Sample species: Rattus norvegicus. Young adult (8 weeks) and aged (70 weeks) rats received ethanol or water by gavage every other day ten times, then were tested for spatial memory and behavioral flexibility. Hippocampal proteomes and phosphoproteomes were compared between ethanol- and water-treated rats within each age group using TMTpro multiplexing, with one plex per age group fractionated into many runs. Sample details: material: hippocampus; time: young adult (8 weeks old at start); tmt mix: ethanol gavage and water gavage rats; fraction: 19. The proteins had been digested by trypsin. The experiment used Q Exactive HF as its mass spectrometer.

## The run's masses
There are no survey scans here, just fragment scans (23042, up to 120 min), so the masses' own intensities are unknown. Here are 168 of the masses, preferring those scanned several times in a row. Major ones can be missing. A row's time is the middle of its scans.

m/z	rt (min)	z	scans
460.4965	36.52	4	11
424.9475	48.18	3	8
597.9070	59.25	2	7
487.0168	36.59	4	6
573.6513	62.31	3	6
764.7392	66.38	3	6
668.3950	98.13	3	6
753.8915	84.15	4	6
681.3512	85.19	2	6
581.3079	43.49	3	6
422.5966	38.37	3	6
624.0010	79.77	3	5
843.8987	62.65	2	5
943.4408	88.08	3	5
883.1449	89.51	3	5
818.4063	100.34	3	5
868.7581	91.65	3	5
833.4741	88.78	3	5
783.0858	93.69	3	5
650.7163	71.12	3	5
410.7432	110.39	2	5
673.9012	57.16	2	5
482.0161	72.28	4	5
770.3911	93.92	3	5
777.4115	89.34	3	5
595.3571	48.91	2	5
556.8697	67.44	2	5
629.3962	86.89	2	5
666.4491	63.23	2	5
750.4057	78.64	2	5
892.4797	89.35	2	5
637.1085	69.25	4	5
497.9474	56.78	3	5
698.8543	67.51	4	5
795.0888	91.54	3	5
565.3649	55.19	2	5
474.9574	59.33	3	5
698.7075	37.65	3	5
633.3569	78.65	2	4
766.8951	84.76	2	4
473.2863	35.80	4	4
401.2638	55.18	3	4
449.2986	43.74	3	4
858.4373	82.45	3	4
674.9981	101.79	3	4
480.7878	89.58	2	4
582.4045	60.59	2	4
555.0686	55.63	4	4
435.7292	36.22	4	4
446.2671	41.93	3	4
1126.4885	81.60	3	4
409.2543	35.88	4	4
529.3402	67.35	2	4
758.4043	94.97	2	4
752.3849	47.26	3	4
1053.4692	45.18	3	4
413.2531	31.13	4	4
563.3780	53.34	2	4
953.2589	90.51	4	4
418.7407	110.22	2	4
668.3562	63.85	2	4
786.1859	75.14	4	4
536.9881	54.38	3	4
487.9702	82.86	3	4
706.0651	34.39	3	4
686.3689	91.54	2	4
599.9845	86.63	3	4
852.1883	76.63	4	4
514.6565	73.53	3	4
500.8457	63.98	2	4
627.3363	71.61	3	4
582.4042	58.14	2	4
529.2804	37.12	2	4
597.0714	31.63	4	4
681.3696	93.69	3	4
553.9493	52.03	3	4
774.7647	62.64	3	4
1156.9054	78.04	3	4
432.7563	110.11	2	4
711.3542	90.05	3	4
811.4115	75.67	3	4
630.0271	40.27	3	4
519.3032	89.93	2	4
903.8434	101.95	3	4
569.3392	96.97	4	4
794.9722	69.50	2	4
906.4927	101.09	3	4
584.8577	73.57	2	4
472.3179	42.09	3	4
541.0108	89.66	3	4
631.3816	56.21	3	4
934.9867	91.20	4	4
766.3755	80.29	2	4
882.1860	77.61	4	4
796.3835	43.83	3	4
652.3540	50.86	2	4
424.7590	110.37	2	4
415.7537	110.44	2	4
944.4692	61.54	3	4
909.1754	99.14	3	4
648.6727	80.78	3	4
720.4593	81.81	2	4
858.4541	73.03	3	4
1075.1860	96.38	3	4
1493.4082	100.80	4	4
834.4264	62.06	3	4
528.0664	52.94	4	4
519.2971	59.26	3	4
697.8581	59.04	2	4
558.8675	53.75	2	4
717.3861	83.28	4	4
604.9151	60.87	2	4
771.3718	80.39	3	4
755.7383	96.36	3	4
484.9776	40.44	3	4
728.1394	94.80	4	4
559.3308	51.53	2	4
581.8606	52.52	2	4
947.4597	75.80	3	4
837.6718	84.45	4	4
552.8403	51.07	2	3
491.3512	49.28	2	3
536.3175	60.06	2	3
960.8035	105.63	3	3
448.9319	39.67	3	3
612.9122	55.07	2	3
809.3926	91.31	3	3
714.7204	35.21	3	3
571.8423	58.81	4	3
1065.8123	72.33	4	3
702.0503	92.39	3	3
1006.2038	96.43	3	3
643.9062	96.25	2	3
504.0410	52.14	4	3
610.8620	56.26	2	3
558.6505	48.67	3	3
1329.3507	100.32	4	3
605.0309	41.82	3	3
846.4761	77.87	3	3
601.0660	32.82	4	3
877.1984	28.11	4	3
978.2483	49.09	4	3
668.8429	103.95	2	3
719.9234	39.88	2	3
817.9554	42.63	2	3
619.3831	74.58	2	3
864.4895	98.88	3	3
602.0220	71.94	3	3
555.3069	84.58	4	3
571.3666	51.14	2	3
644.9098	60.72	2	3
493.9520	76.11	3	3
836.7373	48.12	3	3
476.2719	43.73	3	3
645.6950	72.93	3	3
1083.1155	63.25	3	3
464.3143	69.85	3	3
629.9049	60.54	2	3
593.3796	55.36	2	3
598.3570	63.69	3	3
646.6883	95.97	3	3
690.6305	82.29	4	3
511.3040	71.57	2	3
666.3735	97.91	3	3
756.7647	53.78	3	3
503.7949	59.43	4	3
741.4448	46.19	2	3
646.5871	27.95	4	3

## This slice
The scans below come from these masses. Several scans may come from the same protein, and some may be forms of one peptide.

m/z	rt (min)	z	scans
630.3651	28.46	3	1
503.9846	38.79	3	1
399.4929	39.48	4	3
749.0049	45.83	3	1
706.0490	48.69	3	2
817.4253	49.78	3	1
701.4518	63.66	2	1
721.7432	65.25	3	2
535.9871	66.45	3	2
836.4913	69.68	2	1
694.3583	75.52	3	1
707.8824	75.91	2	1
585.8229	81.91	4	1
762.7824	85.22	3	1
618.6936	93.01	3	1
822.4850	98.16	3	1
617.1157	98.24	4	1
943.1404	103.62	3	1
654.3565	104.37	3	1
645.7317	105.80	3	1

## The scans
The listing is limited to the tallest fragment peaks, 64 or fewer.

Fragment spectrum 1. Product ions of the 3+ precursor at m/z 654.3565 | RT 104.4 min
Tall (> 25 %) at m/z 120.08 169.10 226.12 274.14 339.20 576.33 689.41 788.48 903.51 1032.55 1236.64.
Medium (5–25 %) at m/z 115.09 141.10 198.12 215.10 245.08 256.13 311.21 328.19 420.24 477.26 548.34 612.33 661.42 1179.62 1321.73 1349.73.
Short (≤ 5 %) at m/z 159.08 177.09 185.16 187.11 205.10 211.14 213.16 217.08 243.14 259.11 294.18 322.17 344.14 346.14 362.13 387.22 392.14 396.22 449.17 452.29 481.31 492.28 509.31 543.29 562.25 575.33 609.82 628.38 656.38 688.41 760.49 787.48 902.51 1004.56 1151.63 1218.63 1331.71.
Fragment annotation: Imm-F (120.08) | int(PA-CO) (141.10) | y2-H2O (159.08) | int(PA) (169.10) | y2 (177.09) | int(VL-CO) (185.16) | int(VD-CO) (187.11) | int(PQ-CO) (198.12) | int(FG) (205.10) | int(LP) (211.14) | int(VL) (213.16) | int(VD) (215.10) | int(DE-CO) (217.08) | int(PQ) (226.12) | int(DE) (245.08) | y3-H2O (256.13) | y3 (274.14) | int(LVD) (328.19) | int(LPQ) (339.20) | int(VDE) (344.14) | y4 (387.22) | int(DEF) (392.14) | int(GLPQ) (396.22) | b1 (420.24) | int(DEFG) (449.17) | int(LPQI) (452.29) | b2 (477.26) | a3 (548.34) | b3 (576.33) | y6 (612.33) | a4 (661.42) | b4 (689.41) | a5 (760.49) | b5 (788.48) | b6 (903.51) | a7 (1004.56) | b7 (1032.55) | a8 (1151.63) | b8 (1179.62) | b9-H2O (1218.63) | b9 (1236.64) | a10 (1321.73) | b10-H2O (1331.71) | b10 (1349.73)
Rank 1: [TMTpro]-DGVLVDEFGLPQIPAS - very high, 99%
From: Charged multivesicular body protein 5 (Chmp5, Q4QQV8)

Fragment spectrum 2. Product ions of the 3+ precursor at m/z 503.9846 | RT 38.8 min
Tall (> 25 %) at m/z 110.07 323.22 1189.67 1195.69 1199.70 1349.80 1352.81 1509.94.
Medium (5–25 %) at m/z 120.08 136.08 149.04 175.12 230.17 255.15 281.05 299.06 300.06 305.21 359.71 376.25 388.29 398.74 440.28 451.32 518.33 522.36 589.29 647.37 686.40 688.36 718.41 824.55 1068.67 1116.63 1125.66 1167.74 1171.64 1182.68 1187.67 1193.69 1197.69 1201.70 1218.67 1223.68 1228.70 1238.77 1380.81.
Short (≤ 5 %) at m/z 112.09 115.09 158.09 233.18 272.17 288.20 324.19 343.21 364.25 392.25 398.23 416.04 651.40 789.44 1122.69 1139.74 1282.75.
Fragment annotation: Imm-R-NH3 (112.09) | Imm-F (120.08) | y1-NH3 (158.09) | y1 (175.12) | y2-NH3 (255.15) | y2 (272.17) | whole tag (305.21) | y3 (343.21) | a1 (364.25) | b1 (392.25) | y6 (686.40) | b2 (824.55) | b4 (1068.67) | a5 (1139.74) | b5 (1167.74) | b6 (1238.77) | p (1509.94)
Rank 1: [TMTpro]-SK[TMTpro]PFVAPR - high, 90%
From: HEAT repeat containing 5B (Heatr5b, A0ABK0LGW6)

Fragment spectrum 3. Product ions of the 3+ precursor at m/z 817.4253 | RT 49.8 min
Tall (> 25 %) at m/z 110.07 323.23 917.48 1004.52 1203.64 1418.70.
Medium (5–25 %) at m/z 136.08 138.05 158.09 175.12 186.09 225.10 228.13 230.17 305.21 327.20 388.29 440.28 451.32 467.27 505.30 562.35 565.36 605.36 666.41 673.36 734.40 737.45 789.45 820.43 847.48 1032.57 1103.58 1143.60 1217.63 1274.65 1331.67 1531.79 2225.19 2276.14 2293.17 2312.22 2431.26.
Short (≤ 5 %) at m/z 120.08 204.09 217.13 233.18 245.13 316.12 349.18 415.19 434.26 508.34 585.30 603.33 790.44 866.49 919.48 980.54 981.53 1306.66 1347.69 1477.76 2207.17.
Fragment annotation: Imm-F (120.08) | a2 (158.09) | y1 (175.12) | b2 (186.09) | int(PF-CO) (217.13) | b3-H2O (225.10) | int(PF) (245.13) | whole tag (305.21) | int(SGGN) (316.12) | y3 (349.18) | int(K[TMTpro]E) (562.35) | y6-NH3 (585.30) | int(GDK[TMTpro]) (605.36) | y7 (673.36) | int(GDK[TMTpro]E) (734.40) | b5 (790.44) | y8 (820.43) | y9 (917.48) | b6 (919.48) | y10 (1004.52) | b7 (1032.57) | y11 (1103.58) | y12 (1217.63) | y13 (1274.65) | y14 (1331.67) | b11 (1347.69) | y15 (1418.70) | y16 (1531.79) | b21 (2276.14)
Rank 1: NAGDK[TMTpro]EISGGNVSPFAPGVSSR - very high, 99%
From: HEAT repeat containing 5B (Heatr5b, A0ABK0LGW6)

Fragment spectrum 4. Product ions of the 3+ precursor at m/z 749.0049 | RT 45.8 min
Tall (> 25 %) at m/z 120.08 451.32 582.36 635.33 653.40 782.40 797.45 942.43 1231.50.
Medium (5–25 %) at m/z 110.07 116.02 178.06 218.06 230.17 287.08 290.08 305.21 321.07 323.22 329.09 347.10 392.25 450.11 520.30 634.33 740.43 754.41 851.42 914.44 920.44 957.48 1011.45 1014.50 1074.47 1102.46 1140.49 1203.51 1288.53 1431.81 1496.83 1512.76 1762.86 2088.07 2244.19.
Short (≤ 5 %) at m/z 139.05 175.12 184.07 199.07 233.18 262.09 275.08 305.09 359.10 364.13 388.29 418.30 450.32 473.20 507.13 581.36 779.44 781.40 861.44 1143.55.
Fragment annotation: Imm-F (120.08) | int(GC[Carbamidomethyl]) (218.06) | int(C[Carbamidomethyl]E-CO) (262.09) | int(GC[Carbamidomethyl]G) (275.08) | int(C[Carbamidomethyl]GS-H2O) (287.08) | int(C[Carbamidomethyl]E) (290.08) | int(C[Carbamidomethyl]GS) (305.09) | whole tag (305.21) | int(C[Carbamidomethyl]C[Carbamidomethyl]) (321.07) | int(C[Carbamidomethyl]EG-H2O) (329.09) | int(C[Carbamidomethyl]EG) (347.10) | b1 (392.25) | int(C[Carbamidomethyl]C[Carbamidomethyl]E) (450.11) | y1 (451.32) | int(C[Carbamidomethyl]C[Carbamidomethyl]EG) (507.13) | b2 (520.30) | y2 (582.36) | b3 (635.33) | y3 (653.40) | y4 (740.43) | a4 (754.41) | y5-H2O (779.44) | b4 (782.40) | y5 (797.45) | a5 (914.44) | b5 (942.43) | y6 (957.48) | y7 (1014.50) | a6 (1074.47) | b6 (1102.46) | y8 (1143.55) | a7 (1203.51) | b7 (1231.50) | b8 (1288.53)
Rank 1: [TMTpro]-SQDFC[Carbamidomethyl]C[Carbamidomethyl]EGC[Carbamidomethyl]GSAMK[TMTpro] - very high, 99%
From: Ubiquitin-conjugating enzyme E2, J1 (Ube2j1, A0A8I6A9S4)

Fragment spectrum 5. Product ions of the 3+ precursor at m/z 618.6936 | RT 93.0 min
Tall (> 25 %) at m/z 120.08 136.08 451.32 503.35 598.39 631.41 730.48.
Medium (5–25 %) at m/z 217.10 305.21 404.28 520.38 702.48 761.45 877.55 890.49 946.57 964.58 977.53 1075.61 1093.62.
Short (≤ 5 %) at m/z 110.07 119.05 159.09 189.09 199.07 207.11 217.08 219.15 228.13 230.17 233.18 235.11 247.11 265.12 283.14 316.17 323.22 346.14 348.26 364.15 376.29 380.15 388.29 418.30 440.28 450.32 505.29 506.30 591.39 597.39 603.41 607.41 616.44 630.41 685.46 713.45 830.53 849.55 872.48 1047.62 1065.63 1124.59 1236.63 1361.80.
Fragment annotation: Imm-F (120.08) | Imm-Y (136.08) | int(SE-CO) (189.09) | int(SE-H2O) (199.07) | int(FS-CO) (207.11) | int(SE) (217.08) | int(FS-H2O) (217.10) | int(VQ) (228.13) | int(FS) (235.11) | whole tag (305.21) | int(FSE-H2O) (346.14) | int(FSE) (364.15) | a1 (376.29) | int(SEY) (380.15) | b1 (404.28) | y1 (451.32) | b2 (503.35) | y2 (598.39) | a3 (603.41) | b3 (631.41) | a4 (702.48) | b4-NH3 (713.45) | b4 (730.48) | y3 (761.45) | a5 (849.55) | y4-H2O (872.48) | b5 (877.55) | y4 (890.49) | b6-H2O (946.57) | b6 (964.58) | y5 (977.53) | a7 (1065.63) | b7-H2O (1075.61) | b7 (1093.62) | y6 (1124.59)
Rank 1: [TMTpro]-VVQVFSEYFK[TMTpro] - very high, 99%
From: AP-1 complex subunit mu-1 (Ap1m1, Q32Q06)

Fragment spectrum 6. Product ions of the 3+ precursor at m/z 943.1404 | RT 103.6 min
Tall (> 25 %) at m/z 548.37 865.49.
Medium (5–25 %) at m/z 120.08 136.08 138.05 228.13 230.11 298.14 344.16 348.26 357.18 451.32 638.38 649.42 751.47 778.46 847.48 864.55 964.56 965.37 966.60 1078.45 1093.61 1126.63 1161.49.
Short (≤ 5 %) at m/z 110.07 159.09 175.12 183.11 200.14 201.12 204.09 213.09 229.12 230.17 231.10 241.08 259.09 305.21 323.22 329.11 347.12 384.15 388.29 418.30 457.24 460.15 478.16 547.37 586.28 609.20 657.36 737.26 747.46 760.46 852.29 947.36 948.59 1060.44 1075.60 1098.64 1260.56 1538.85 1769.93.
Fragment annotation: int(TV-H2O) (183.11) | int(NL-CO) (200.14) | int(TV) (201.12) | int(ET-H2O) (213.09) | int(NL) (228.13) | int(DL) (229.12) | int(TQ) (230.11) | int(ET) (231.10) | whole tag (305.21) | b4-H2O (329.11) | int(TQN) (344.16) | b4 (347.12) | int(QDL) (357.18) | y1 (451.32) | int(TQNL) (457.24) | b5-H2O (460.15) | b5 (478.16) | y2 (548.37) | b6 (609.20) | y3 (649.42) | b7 (737.26) | y4-H2O (760.46) | y4 (778.46) | y5-H2O (847.48) | b8 (852.29) | y5 (865.49) | b9-H2O (947.36) | y6 (964.56) | b9 (965.37) | b10-H2O (1060.44) | y7-H2O (1075.60) | b10 (1078.45) | y7 (1093.61) | b11-H2O (1161.49) | b12-H2O (1260.56)
Rank 1: DSGSMMQDLLTVTQNLEVSETPK[TMTpro] - very high, 99%
From: Melanoma-associated antigen D1 (Maged2, A0A0G2K8U1)

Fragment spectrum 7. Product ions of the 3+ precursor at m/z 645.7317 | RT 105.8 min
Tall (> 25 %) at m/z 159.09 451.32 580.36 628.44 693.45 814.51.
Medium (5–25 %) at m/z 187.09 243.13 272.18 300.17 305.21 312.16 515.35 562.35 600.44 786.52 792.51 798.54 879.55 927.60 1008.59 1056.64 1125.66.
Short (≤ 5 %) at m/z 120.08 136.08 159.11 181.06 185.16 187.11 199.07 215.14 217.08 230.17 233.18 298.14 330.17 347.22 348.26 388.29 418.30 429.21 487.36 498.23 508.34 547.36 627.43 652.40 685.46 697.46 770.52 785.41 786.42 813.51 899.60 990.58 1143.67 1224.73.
Fragment annotation: Imm-W (159.09) | int(SV-CO) (159.11) | int(SV) (187.11) | int(ES-H2O) (199.07) | int(IE-CO) (215.14) | int(ES) (217.08) | int(IE) (243.13) | int(IW-CO) (272.18) | int(IW) (300.17) | whole tag (305.21) | int(IES-H2O) (312.16) | int(IES) (330.17) | y3++ (347.22) | int(WIE) (429.21) | y1 (451.32) | a2 (487.36) | b2 (515.35) | y2-H2O (562.35) | y2 (580.36) | a3 (600.44) | b3 (628.44) | y3 (693.45) | a4 (786.52) | y4 (792.51) | b4 (814.51) | y5 (879.55) | a5 (899.60) | b5 (927.60) | y6-H2O (990.58) | y6 (1008.59) | b6 (1056.64) | b7-H2O (1125.66) | b7 (1143.67) | b8-H2O (1224.73)
Rank 1: [TMTpro]-PLIWIESVIEK[TMTpro] - very high, 99%
From: AP-1 complex subunit mu-1 (Ap1m1, Q32Q06)

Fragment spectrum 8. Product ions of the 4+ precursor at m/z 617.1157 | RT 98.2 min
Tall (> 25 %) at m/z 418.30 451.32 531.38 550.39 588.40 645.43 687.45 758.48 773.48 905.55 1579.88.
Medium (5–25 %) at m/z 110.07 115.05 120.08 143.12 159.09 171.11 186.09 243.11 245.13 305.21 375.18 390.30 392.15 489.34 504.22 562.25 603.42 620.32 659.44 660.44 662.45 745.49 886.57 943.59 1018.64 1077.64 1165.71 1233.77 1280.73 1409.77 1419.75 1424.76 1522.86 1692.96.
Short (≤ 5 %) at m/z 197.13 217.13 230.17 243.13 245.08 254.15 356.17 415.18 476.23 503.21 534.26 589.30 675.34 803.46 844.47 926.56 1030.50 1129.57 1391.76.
Fragment annotation: Imm-H (110.07) | int(GG) (115.05) | Imm-F (120.08) | int(LG-CO) (143.12) | int(LG) (171.11) | int(GQ) (186.09) | int(GGQ) (243.11) | int(LE) (243.13) | int(ED) (245.08) | whole tag (305.21) | int(FAH) (356.17) | a1 (390.30) | int(EDF) (392.15) | int(GLED) (415.18) | b1 (418.30) | y1 (451.32) | b2 (531.38) | y2 (550.39) | b3 (588.40) | b4 (645.43) | y3 (687.45) | a5 (745.49) | y4 (758.48) | b5 (773.48) | b6 (886.57) | y5 (905.55) | b7-NH3 (926.56) | b7 (943.59) | y6 (1018.64) | y7 (1165.71) | y8 (1280.73) | y9-H2O (1391.76) | y9 (1409.77) | y10 (1522.86) | y11 (1579.88) | y12 (1692.96)
Rank 1: [TMTpro]-LLGGQIGLEDFIFAHVK[TMTpro] - high, 90%; [TMTpro]-LLGGQLGLEDFIFAHVK[TMTpro] - very low, 10%
These differ only by I and L, which have the same mass.
From: PDZ domain-containing protein GIPC1 (Gipc1, Q9Z254) (or a close relative)

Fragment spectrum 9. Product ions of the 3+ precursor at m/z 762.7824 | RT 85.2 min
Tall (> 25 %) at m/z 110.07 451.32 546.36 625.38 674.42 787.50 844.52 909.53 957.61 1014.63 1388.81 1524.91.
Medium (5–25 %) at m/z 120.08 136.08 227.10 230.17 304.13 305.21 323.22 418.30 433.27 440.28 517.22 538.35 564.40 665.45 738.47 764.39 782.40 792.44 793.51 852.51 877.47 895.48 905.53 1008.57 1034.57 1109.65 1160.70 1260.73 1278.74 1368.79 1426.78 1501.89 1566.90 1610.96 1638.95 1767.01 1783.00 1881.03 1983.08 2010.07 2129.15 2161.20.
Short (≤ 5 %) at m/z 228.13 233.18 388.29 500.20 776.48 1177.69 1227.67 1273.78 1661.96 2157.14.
Fragment annotation: Imm-Y (136.08) | int(NL) (228.13) | whole tag (305.21) | b2 (433.27) | y1 (451.32) | y2 (538.35) | b3 (546.36) | y3 (625.38) | b4 (674.42) | y4 (738.47) | b5 (787.50) | b6 (844.52) | y5 (852.51) | y6 (909.53) | b7 (957.61) | b8 (1014.63) | y8 (1109.65) | b9 (1177.69) | b10-H2O (1260.73) | b10 (1278.74) | b14 (1661.96)
Rank 1: [TMTpro]-GAIQLGIGYTVGNLSSK[TMTpro] - very high, 99%
From: Phosphatidylinositol 4-phosphate 5-kinase type-1 gamma (Pip5k1c, Q5I6B8)

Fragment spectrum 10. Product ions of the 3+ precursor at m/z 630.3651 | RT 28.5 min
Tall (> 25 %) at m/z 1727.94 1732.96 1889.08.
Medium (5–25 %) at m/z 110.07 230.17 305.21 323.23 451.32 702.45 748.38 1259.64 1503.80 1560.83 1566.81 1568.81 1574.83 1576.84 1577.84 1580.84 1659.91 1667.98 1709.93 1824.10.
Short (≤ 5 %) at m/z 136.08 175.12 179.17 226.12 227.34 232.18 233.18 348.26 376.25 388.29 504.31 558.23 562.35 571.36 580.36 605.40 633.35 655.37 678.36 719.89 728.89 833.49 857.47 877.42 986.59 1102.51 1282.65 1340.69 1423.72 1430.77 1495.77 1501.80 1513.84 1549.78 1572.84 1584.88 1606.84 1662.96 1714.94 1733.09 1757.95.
Fragment annotation: whole tag (305.21) | a1 (348.26) | b1 (376.25) | y1 (451.32) | b2 (504.31) | y2-H2O (562.35) | y4++ (571.36) | y2 (580.36) | b3 (633.35) | b6++ (655.37) | b7++ (719.89) | b4 (748.38) | b5 (877.42) | y7 (1513.84) | p (1889.08)
Rank 1: [TMTpro]-AQEDEK[TMTpro]EK[TMTpro] - high, 90%
From: non-specific serine/threonine protein kinase (Nek1, D3ZB99)

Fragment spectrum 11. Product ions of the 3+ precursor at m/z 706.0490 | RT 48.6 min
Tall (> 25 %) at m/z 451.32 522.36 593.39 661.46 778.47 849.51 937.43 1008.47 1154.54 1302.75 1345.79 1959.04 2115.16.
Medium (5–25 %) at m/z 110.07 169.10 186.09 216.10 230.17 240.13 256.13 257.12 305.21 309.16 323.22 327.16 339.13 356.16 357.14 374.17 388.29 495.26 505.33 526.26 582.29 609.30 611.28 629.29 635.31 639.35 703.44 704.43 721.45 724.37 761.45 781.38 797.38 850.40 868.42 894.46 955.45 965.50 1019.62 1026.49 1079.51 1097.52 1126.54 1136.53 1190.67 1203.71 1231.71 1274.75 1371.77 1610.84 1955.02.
Fragment annotation: int(AP) (169.10) | int(GQ) (186.09) | b2 (216.10) | int(APA) (240.13) | int(SAP) (256.13) | int(AGQ) (257.12) | whole tag (305.21) | b4-H2O (356.16) | b4-NH3 (357.14) | b4 (374.17) | y1 (451.32) | int(PASPAA) (495.26) | y2-NH3 (505.33) | y2 (522.36) | y3 (593.39) | b7-H2O (611.28) | b7 (629.29) | y4-H2O (703.44) | y4-NH3 (704.43) | y4 (721.45) | y5-NH3 (761.45) | y5 (778.47) | b9 (797.38) | y6 (849.51) | b10-H2O (850.40) | b10 (868.42) | b11-H2O (937.43) | b11 (955.45) | b12-H2O (1008.47) | y8 (1019.62) | b12 (1026.49) | b13-H2O (1079.51) | b13 (1097.52) | a14 (1126.54) | b14-H2O (1136.53) | b14 (1154.54)
Rank 1: QSSAPASPAASAAGLAGQAAK[TMTpro] - very high, 99%
From: Calcium/calmodulin-dependent protein kinase type II subunit gamma (Camk2g, P11730)

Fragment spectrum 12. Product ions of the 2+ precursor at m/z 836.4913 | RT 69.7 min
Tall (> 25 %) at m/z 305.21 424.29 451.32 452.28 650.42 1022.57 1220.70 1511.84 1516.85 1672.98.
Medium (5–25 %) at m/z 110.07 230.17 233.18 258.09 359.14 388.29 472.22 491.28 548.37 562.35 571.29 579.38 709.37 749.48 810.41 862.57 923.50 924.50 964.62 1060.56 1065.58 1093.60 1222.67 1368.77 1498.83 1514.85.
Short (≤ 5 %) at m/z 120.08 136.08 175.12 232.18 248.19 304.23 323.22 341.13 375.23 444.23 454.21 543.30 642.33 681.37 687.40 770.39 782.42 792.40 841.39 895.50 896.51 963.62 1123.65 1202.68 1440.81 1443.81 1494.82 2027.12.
Fragment annotation: Imm-F (120.08) | int(PC[Carbamidomethyl]) (258.09) | whole tag (305.21) | int(PC[Carbamidomethyl]T-H2O) (341.13) | int(PC[Carbamidomethyl]T) (359.14) | a1 (424.29) | y1 (451.32) | b1 (452.28) | int(PC[Carbamidomethyl]TL) (472.22) | y2-NH3 (562.35) | int(PC[Carbamidomethyl]TLV) (571.29) | y2 (579.38) | int(PC[Carbamidomethyl]TLVA) (642.33) | y3 (650.42) | a3 (681.37) | b3 (709.37) | y4 (749.48) | a4 (782.42) | b4-H2O (792.40) | b4 (810.41) | y5 (862.57) | a5 (895.50) | b5 (923.50) | b5 iso1 (924.50) | y6 (963.62) | y6 iso1 (964.62) | b6 (1022.57) | b7 (1093.60) | y7 (1123.65) | y8-H2O (1202.68) | y8 (1220.70)
Rank 1: [TMTpro]-FPC[Carbamidomethyl]TLVAQK[TMTpro] - very high, 99%
From: Inosine triphosphate pyrophosphatase (Itpa, D3ZW55)

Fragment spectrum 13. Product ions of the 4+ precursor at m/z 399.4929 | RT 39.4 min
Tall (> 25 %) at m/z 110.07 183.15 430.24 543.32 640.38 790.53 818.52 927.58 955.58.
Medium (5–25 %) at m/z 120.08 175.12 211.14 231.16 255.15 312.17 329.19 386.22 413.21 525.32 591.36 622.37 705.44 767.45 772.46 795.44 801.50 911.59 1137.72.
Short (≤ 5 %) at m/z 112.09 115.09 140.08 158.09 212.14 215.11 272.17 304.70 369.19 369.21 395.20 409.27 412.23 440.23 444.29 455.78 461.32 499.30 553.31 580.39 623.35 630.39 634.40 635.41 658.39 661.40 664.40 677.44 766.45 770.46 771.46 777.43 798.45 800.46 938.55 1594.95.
Fragment annotation: Imm-H (110.07) | Imm-R-NH3 (112.09) | Imm-F (120.08) | y1-NH3 (158.09) | y1 (175.12) | int(PL-CO) (183.15) | int(PL) (211.14) | b1++ (231.16) | y2-NH3 (255.15) | y2 (272.17) | b2++ (304.70) | y3-NH3 (312.17) | y3 (329.19) | y4-H2O (412.23) | y4-NH3 (413.21) | y4 (430.24) | b1 (461.32) | y5-H2O (525.32) | y5 (543.32) | a2 (580.39) | b2-NH3 (591.36) | y6-H2O (622.37) | y6-NH3 (623.35) | y6 (640.38) | a3 (677.44) | b3 (705.44) | y7 (777.43) | a4 (790.53) | b4-NH3 (801.50) | b4 (818.52) | a5 (927.58) | b5-NH3 (938.55) | b5 (955.58) | p (1594.95)
Rank 1: [TMTpro]-RFPLHPLTGPR - very high, 99%
From: Isoform 2 of Ankyrin repeat and sterile alpha motif domain-containing protein 1B (Anks1b, P0C6S7-2) (or a close relative)

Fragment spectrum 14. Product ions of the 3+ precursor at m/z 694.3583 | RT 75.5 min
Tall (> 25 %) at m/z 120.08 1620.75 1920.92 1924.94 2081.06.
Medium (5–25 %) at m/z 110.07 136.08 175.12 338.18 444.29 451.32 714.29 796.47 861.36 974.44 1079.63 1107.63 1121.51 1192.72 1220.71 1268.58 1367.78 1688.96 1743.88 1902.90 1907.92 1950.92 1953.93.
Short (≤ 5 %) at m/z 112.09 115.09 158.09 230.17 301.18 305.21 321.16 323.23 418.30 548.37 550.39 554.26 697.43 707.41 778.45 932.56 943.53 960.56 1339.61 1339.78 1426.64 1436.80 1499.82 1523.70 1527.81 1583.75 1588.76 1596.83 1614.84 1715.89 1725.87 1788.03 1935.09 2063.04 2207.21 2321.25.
Fragment annotation: Imm-R-NH3 (112.09) | Imm-F (120.08) | Imm-Y (136.08) | y1-NH3 (158.09) | y1 (175.12) | whole tag (305.21) | y2-NH3 (321.16) | y2 (338.18) | y4 (554.26) | y5 (714.29) | b5-NH3 (796.47) | y6 (861.36) | a6 (932.56) | b6-NH3 (943.53) | b6 (960.56) | y7 (974.44) | a7 (1079.63) | b7 (1107.63) | y8 (1121.51) | a8 (1192.72) | b8 (1220.71) | y9 (1268.58) | y10 (1339.61) | a9 (1339.78) | b9 (1367.78) | y11 (1426.64) | a10 (1499.82) | y12 (1523.70) | b10 (1527.81) | b11-H2O (1596.83) | b11 (1614.84) | y13 (1620.75) | a12 (1715.89) | b12-H2O (1725.87) | b12 (1743.88) | p (2081.06)
Rank 1: [TMTpro]-RPPSAFFLFC[Carbamidomethyl]SEYR - very high, 99%
From: High mobility group protein B1 (Hmgb1, P63159)

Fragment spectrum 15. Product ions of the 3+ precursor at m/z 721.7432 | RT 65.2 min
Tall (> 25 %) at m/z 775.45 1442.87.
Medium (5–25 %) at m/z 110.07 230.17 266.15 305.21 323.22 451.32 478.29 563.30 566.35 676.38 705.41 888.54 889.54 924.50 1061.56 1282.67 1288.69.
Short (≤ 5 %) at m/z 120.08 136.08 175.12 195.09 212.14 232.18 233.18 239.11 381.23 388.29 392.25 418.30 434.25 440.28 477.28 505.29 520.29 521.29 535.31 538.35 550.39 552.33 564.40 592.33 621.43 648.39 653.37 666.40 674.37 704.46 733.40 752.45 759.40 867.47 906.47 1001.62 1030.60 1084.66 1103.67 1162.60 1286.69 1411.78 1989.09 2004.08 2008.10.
Fragment annotation: Imm-H (110.07) | whole tag (305.21) | b1 (434.25) | y1 (451.32) | a2 (535.31) | b2 (563.30) | y2 (566.35) | a3 (648.39) | b3 (676.38) | y4 (752.45) | b4 (775.45) | y5 (867.47) | b5 (888.54) | y6 (924.50) | b6 (1001.62) | y7 (1061.56) | b7-H2O (1084.66) | y8 (1162.60) | b10 (1411.78)
Rank 1: [TMTpro]-EEIVLLTHGDSVDK[TMTpro] - very high, 99%
From: GMP synthase [glutamine-hydrolyzing] (Gmps, Q4V7C6)

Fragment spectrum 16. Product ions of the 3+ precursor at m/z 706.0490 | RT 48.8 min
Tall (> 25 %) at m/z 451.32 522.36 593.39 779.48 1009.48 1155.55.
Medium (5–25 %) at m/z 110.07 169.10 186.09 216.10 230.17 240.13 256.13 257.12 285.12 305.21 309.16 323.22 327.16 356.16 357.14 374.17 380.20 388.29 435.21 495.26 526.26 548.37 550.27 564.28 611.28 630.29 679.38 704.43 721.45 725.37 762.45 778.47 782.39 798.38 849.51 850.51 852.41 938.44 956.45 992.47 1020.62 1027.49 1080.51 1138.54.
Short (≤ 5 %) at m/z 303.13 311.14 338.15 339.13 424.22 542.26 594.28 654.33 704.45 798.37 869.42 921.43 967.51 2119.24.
The same precursor as scan 11 and at about the same time. The peaks in common include scan 11's b2, b4, y1, y2, y3, y4, y5 and y6.
Fragment annotation: int(AP) (169.10) | int(GQ) (186.09) | b2 (216.10) | int(APA) (240.13) | int(SAP) (256.13) | int(AGQ) (257.12) | b3-H2O (285.12) | b3 (303.13) | whole tag (305.21) | b4-H2O (356.16) | b4-NH3 (357.14) | b4 (374.17) | int(PASPA) (424.22) | y1 (451.32) | int(PASPAA) (495.26) | y2 (522.36) | b6 (542.26) | y3 (593.39) | b7-H2O (611.28) | y4-NH3 (704.43) | y4 (721.45) | y5 (778.47) | y6 (849.51)
Rank 1: QSSAPASPAASAAGLAGQAAK[TMTpro] - very high, 99%
From: Calcium/calmodulin-dependent protein kinase type II subunit gamma (Camk2g, P11730)

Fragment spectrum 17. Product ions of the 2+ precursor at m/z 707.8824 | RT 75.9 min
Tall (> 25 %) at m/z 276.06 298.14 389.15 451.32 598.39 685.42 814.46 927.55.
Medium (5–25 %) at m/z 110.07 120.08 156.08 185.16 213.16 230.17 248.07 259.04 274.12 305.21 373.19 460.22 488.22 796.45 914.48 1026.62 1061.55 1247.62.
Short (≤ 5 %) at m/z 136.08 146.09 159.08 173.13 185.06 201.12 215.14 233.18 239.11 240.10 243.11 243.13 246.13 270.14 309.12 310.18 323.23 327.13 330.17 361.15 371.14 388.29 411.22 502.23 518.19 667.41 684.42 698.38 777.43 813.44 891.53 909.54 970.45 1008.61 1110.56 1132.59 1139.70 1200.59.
Fragment annotation: Imm-F (120.08) | int(LV-CO) (185.16) | int(LV) (213.16) | int(LE-CO) (215.14) | int(LE) (243.13) | int(C[Carbamidomethyl]L-CO) (246.13) | a2 (248.07) | int(C[Carbamidomethyl]L) (274.12) | b2 (276.06) | whole tag (305.21) | int(LES) (330.17) | a3 (361.15) | b3-H2O (371.14) | int(C[Carbamidomethyl]LV) (373.19) | b3 (389.15) | y1 (451.32) | a4 (460.22) | b4 (488.22) | y2 (598.39) | y3-H2O (667.41) | y3 (685.42) | y4-H2O (796.45) | y4 (814.46) | y5-H2O (909.54) | y5 (927.55) | y6-H2O (1008.61) | y6 (1026.62) | y7 (1139.70)
Rank 1: DC[Carbamidomethyl]LVLESFK[TMTpro] - very high, 99%
From: Phosphatidylinositol 4-phosphate 5-kinase type-1 gamma (Pip5k1c, Q5I6B8)

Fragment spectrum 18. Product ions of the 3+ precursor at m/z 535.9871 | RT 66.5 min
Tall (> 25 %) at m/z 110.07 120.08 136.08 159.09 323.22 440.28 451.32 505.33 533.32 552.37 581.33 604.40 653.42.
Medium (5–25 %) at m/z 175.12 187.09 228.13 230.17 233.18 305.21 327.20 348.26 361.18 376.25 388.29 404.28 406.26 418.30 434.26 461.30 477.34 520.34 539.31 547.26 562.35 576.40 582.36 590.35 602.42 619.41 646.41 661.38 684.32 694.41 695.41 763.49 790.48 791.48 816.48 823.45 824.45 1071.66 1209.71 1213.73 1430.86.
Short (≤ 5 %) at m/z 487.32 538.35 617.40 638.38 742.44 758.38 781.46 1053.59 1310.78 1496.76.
Fragment annotation: Imm-Y (136.08) | Imm-W (159.09) | whole tag (305.21) | b1 (406.26) | y1 (451.32) | a2 (477.34) | b2-H2O (487.32) | b2 (505.33) | y2 (552.37) | a3 (576.40) | b3 (604.40) | y3 (653.42) | b4 (790.48) | y4 (816.48)
Rank 1: [TMTpro]-TVVWYTTK[TMTpro] - very high, 99%
From: Tissue alpha-L-fucosidase (Fuca1, P17164)

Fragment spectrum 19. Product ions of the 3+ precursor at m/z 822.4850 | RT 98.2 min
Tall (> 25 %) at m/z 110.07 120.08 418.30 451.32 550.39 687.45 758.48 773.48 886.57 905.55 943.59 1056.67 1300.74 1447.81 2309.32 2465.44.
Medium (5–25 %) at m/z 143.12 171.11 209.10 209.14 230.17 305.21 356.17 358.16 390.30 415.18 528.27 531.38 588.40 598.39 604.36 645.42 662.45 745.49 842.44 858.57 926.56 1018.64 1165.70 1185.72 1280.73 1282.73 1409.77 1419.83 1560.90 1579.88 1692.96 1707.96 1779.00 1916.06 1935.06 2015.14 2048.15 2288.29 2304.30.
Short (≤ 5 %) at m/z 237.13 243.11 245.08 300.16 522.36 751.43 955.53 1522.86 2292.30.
Same neutral mass as scan 8, at another charge and at about the same time. The peaks in common include that scan's y5, y6, y7, y8, y9, y10, y11 and y12.
Fragment annotation: Imm-H (110.07) | Imm-F (120.08) | int(LG-CO) (143.12) | int(LG) (171.11) | int(AH) (209.10) | int(HV-CO) (209.14) | int(HV) (237.13) | int(GGQ) (243.11) | int(ED) (245.08) | int(GLE) (300.16) | whole tag (305.21) | int(FAH) (356.17) | int(LED) (358.16) | a1 (390.30) | int(GLED) (415.18) | b1 (418.30) | y1 (451.32) | b2 (531.38) | y2 (550.39) | b3 (588.40) | b4 (645.42) | y3 (687.45) | a5 (745.49) | y4 (758.48) | b5 (773.48) | a6 (858.57) | b6 (886.57) | y5 (905.55) | b7-NH3 (926.56) | b7 (943.59) | y6 (1018.64) | b8 (1056.67) | y7 (1165.70) | b9 (1185.72) | y8 (1280.73) | b10-H2O (1282.73) | b10 (1300.74) | y9 (1409.77) | b11 (1447.81) | y10 (1522.86) | b12 (1560.90) | y11 (1579.88) | y12 (1692.96) | b13 (1707.96) | b14 (1779.00) | b15 (1916.06) | y15 (1935.06) | b16 (2015.14) | y16 (2048.15) | p (2465.44)
Rank 1: [TMTpro]-LLGGQIGLEDFIFAHVK[TMTpro] - high, 90%; [TMTpro]-LLGGQLGLEDFIFAHVK[TMTpro] - very low, 10%
These differ only by I and L, which have the same mass.
From: PDZ domain-containing protein GIPC1 (Gipc1, Q9Z254) (or a close relative)

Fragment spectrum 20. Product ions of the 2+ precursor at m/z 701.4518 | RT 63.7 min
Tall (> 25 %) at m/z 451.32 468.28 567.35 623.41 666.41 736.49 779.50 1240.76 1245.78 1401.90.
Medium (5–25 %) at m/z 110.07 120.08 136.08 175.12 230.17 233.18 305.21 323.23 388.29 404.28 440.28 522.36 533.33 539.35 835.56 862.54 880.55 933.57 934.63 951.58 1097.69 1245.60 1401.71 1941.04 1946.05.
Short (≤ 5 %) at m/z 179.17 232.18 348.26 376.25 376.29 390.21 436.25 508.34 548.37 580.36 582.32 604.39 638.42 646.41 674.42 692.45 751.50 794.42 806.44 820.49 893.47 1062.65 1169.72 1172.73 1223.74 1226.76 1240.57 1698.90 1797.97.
Fragment annotation: Imm-Y (136.08) | whole tag (305.21) | a1 (440.28) | y1 (451.32) | b1 (468.28) | y2 (522.36) | a2 (539.35) | b2 (567.35) | y3 (623.41) | a3 (638.42) | b3 (666.41) | p-H2O++ (692.45) | y4 (736.49) | a4 (751.50) | b4 (779.50) | y5 (835.56) | b5-H2O (862.54) | b5 (880.55) | b6-H2O (933.57) | y6 (934.63) | b6 (951.58) | p (1401.90)
Rank 1: [TMTpro]-YVVLTAK[TMTpro] - very high, 99%
From: Tissue alpha-L-fucosidase (Fuca1, P17164)

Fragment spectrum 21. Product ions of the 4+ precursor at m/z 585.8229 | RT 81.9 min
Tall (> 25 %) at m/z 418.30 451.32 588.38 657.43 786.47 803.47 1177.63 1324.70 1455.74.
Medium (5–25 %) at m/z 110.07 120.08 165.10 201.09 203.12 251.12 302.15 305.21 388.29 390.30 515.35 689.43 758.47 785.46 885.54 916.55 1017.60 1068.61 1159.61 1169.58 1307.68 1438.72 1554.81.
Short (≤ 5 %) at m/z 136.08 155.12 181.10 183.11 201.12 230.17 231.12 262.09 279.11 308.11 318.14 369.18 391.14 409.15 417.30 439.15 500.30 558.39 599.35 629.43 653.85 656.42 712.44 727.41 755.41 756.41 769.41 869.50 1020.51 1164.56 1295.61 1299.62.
Fragment annotation: Imm-H (110.07) | Imm-F (120.08) | int(AE) (201.09) | int(VM-CO) (203.12) | int(VM) (231.12) | int(MF-CO) (251.12) | int(C[Carbamidomethyl]T) (262.09) | int(MF) (279.11) | whole tag (305.21) | int(FC[Carbamidomethyl]) (308.11) | int(PAAE) (369.18) | a1 (390.30) | int(FC[Carbamidomethyl]T-H2O) (391.14) | int(FC[Carbamidomethyl]T) (409.15) | b1 (418.30) | int(MFC[Carbamidomethyl]) (439.15) | y1 (451.32) | y6-H2O++ (500.30) | b2 (515.35) | a3 (558.39) | y2 (588.38) | a4 (629.43) | y8-H2O++ (653.85) | b4 (657.43) | y3 (689.43) | a5 (758.47) | y4-H2O (785.46) | b5 (786.47) | y4 (803.47) | b6 (885.54) | y5 (916.55) | y6 (1017.60) | y7 (1177.63) | y8-NH3 (1307.68) | y8 (1324.70) | y9-NH3 (1438.72) | y9 (1455.74) | y10 (1554.81)
Rank 1: [TMTpro]-LPAAEVMFC[Carbamidomethyl]TLNTHK[TMTpro] - very high, 99%
From: PDZ domain-containing protein GIPC1 (Gipc1, Q9Z254)

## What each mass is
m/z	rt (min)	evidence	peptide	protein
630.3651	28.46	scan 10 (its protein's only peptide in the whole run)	[TMTpro]-AQEDEK[TMTpro]EK[TMTpro]	Nek1 (rests on one peptide)
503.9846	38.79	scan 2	[TMTpro]-SK[TMTpro]PFVAPR	Heatr5b
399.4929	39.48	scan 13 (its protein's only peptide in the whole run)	[TMTpro]-RFPLHPLTGPR	Anks1b (or a close relative) (rests on one peptide)
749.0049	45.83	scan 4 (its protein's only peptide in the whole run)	[TMTpro]-SQDFC[Carbamidomethyl]C[Carbamidomethyl]EGC[Carbamidomethyl]GSAMK[TMTpro]	Ube2j1 (rests on one peptide)
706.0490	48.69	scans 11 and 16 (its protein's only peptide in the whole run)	QSSAPASPAASAAGLAGQAAK[TMTpro]	Camk2g (rests on one peptide)
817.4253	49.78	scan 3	NAGDK[TMTpro]EISGGNVSPFAPGVSSR	Heatr5b
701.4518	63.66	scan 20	[TMTpro]-YVVLTAK[TMTpro]	Fuca1
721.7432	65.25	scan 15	[TMTpro]-EEIVLLTHGDSVDK[TMTpro]	Gmps
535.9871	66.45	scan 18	[TMTpro]-TVVWYTTK[TMTpro]	Fuca1
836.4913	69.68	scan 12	[TMTpro]-FPC[Carbamidomethyl]TLVAQK[TMTpro]	Itpa
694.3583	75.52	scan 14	[TMTpro]-RPPSAFFLFC[Carbamidomethyl]SEYR	Hmgb1
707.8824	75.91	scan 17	DC[Carbamidomethyl]LVLESFK[TMTpro]	Pip5k1c
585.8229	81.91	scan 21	[TMTpro]-LPAAEVMFC[Carbamidomethyl]TLNTHK[TMTpro]	Gipc1
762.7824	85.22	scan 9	[TMTpro]-GAIQLGIGYTVGNLSSK[TMTpro]	Pip5k1c
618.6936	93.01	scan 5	[TMTpro]-VVQVFSEYFK[TMTpro]	Ap1m1
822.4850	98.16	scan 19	[TMTpro]-LLGGQIGLEDFIFAHVK[TMTpro]	Gipc1 (or a close relative)
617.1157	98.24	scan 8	[TMTpro]-LLGGQIGLEDFIFAHVK[TMTpro]	Gipc1 (or a close relative)
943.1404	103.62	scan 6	DSGSMMQDLLTVTQNLEVSETPK[TMTpro]	Maged2
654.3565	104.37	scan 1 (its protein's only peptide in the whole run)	[TMTpro]-DGVLVDEFGLPQIPAS	Chmp5 (rests on one peptide)
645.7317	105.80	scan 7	[TMTpro]-PLIWIESVIEK[TMTpro]	Ap1m1

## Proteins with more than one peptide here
- Scans 2 and 3: 2 peptides of HEAT repeat containing 5B (Heatr5b, A0ABK0LGW6). These scans cover residues 1119-1140 and 1245-1252 of its 2078 residues.
- Scans 5 and 7: 2 peptides of AP-1 complex subunit mu-1 (Ap1m1, Q32Q06). These scans cover residues 87-96 and 275-285 of its 423 residues.
- Scans 8, 19 and 21: 2 peptides of PDZ domain-containing protein GIPC1 (Gipc1, Q9Z254). These scans cover residues 92-106 and 112-128 of its 333 residues. 1 of the peptides could also come from a close relative.
- Scans 9 and 17: 2 peptides of Phosphatidylinositol 4-phosphate 5-kinase type-1 gamma (Pip5k1c, Q5I6B8). These scans cover residues 81-97 and 305-313 of its 688 residues.
- Scans 18 and 20: 2 peptides of Tissue alpha-L-fucosidase (Fuca1, P17164). These scans cover residues 127-133 and 380-387 of its 462 residues.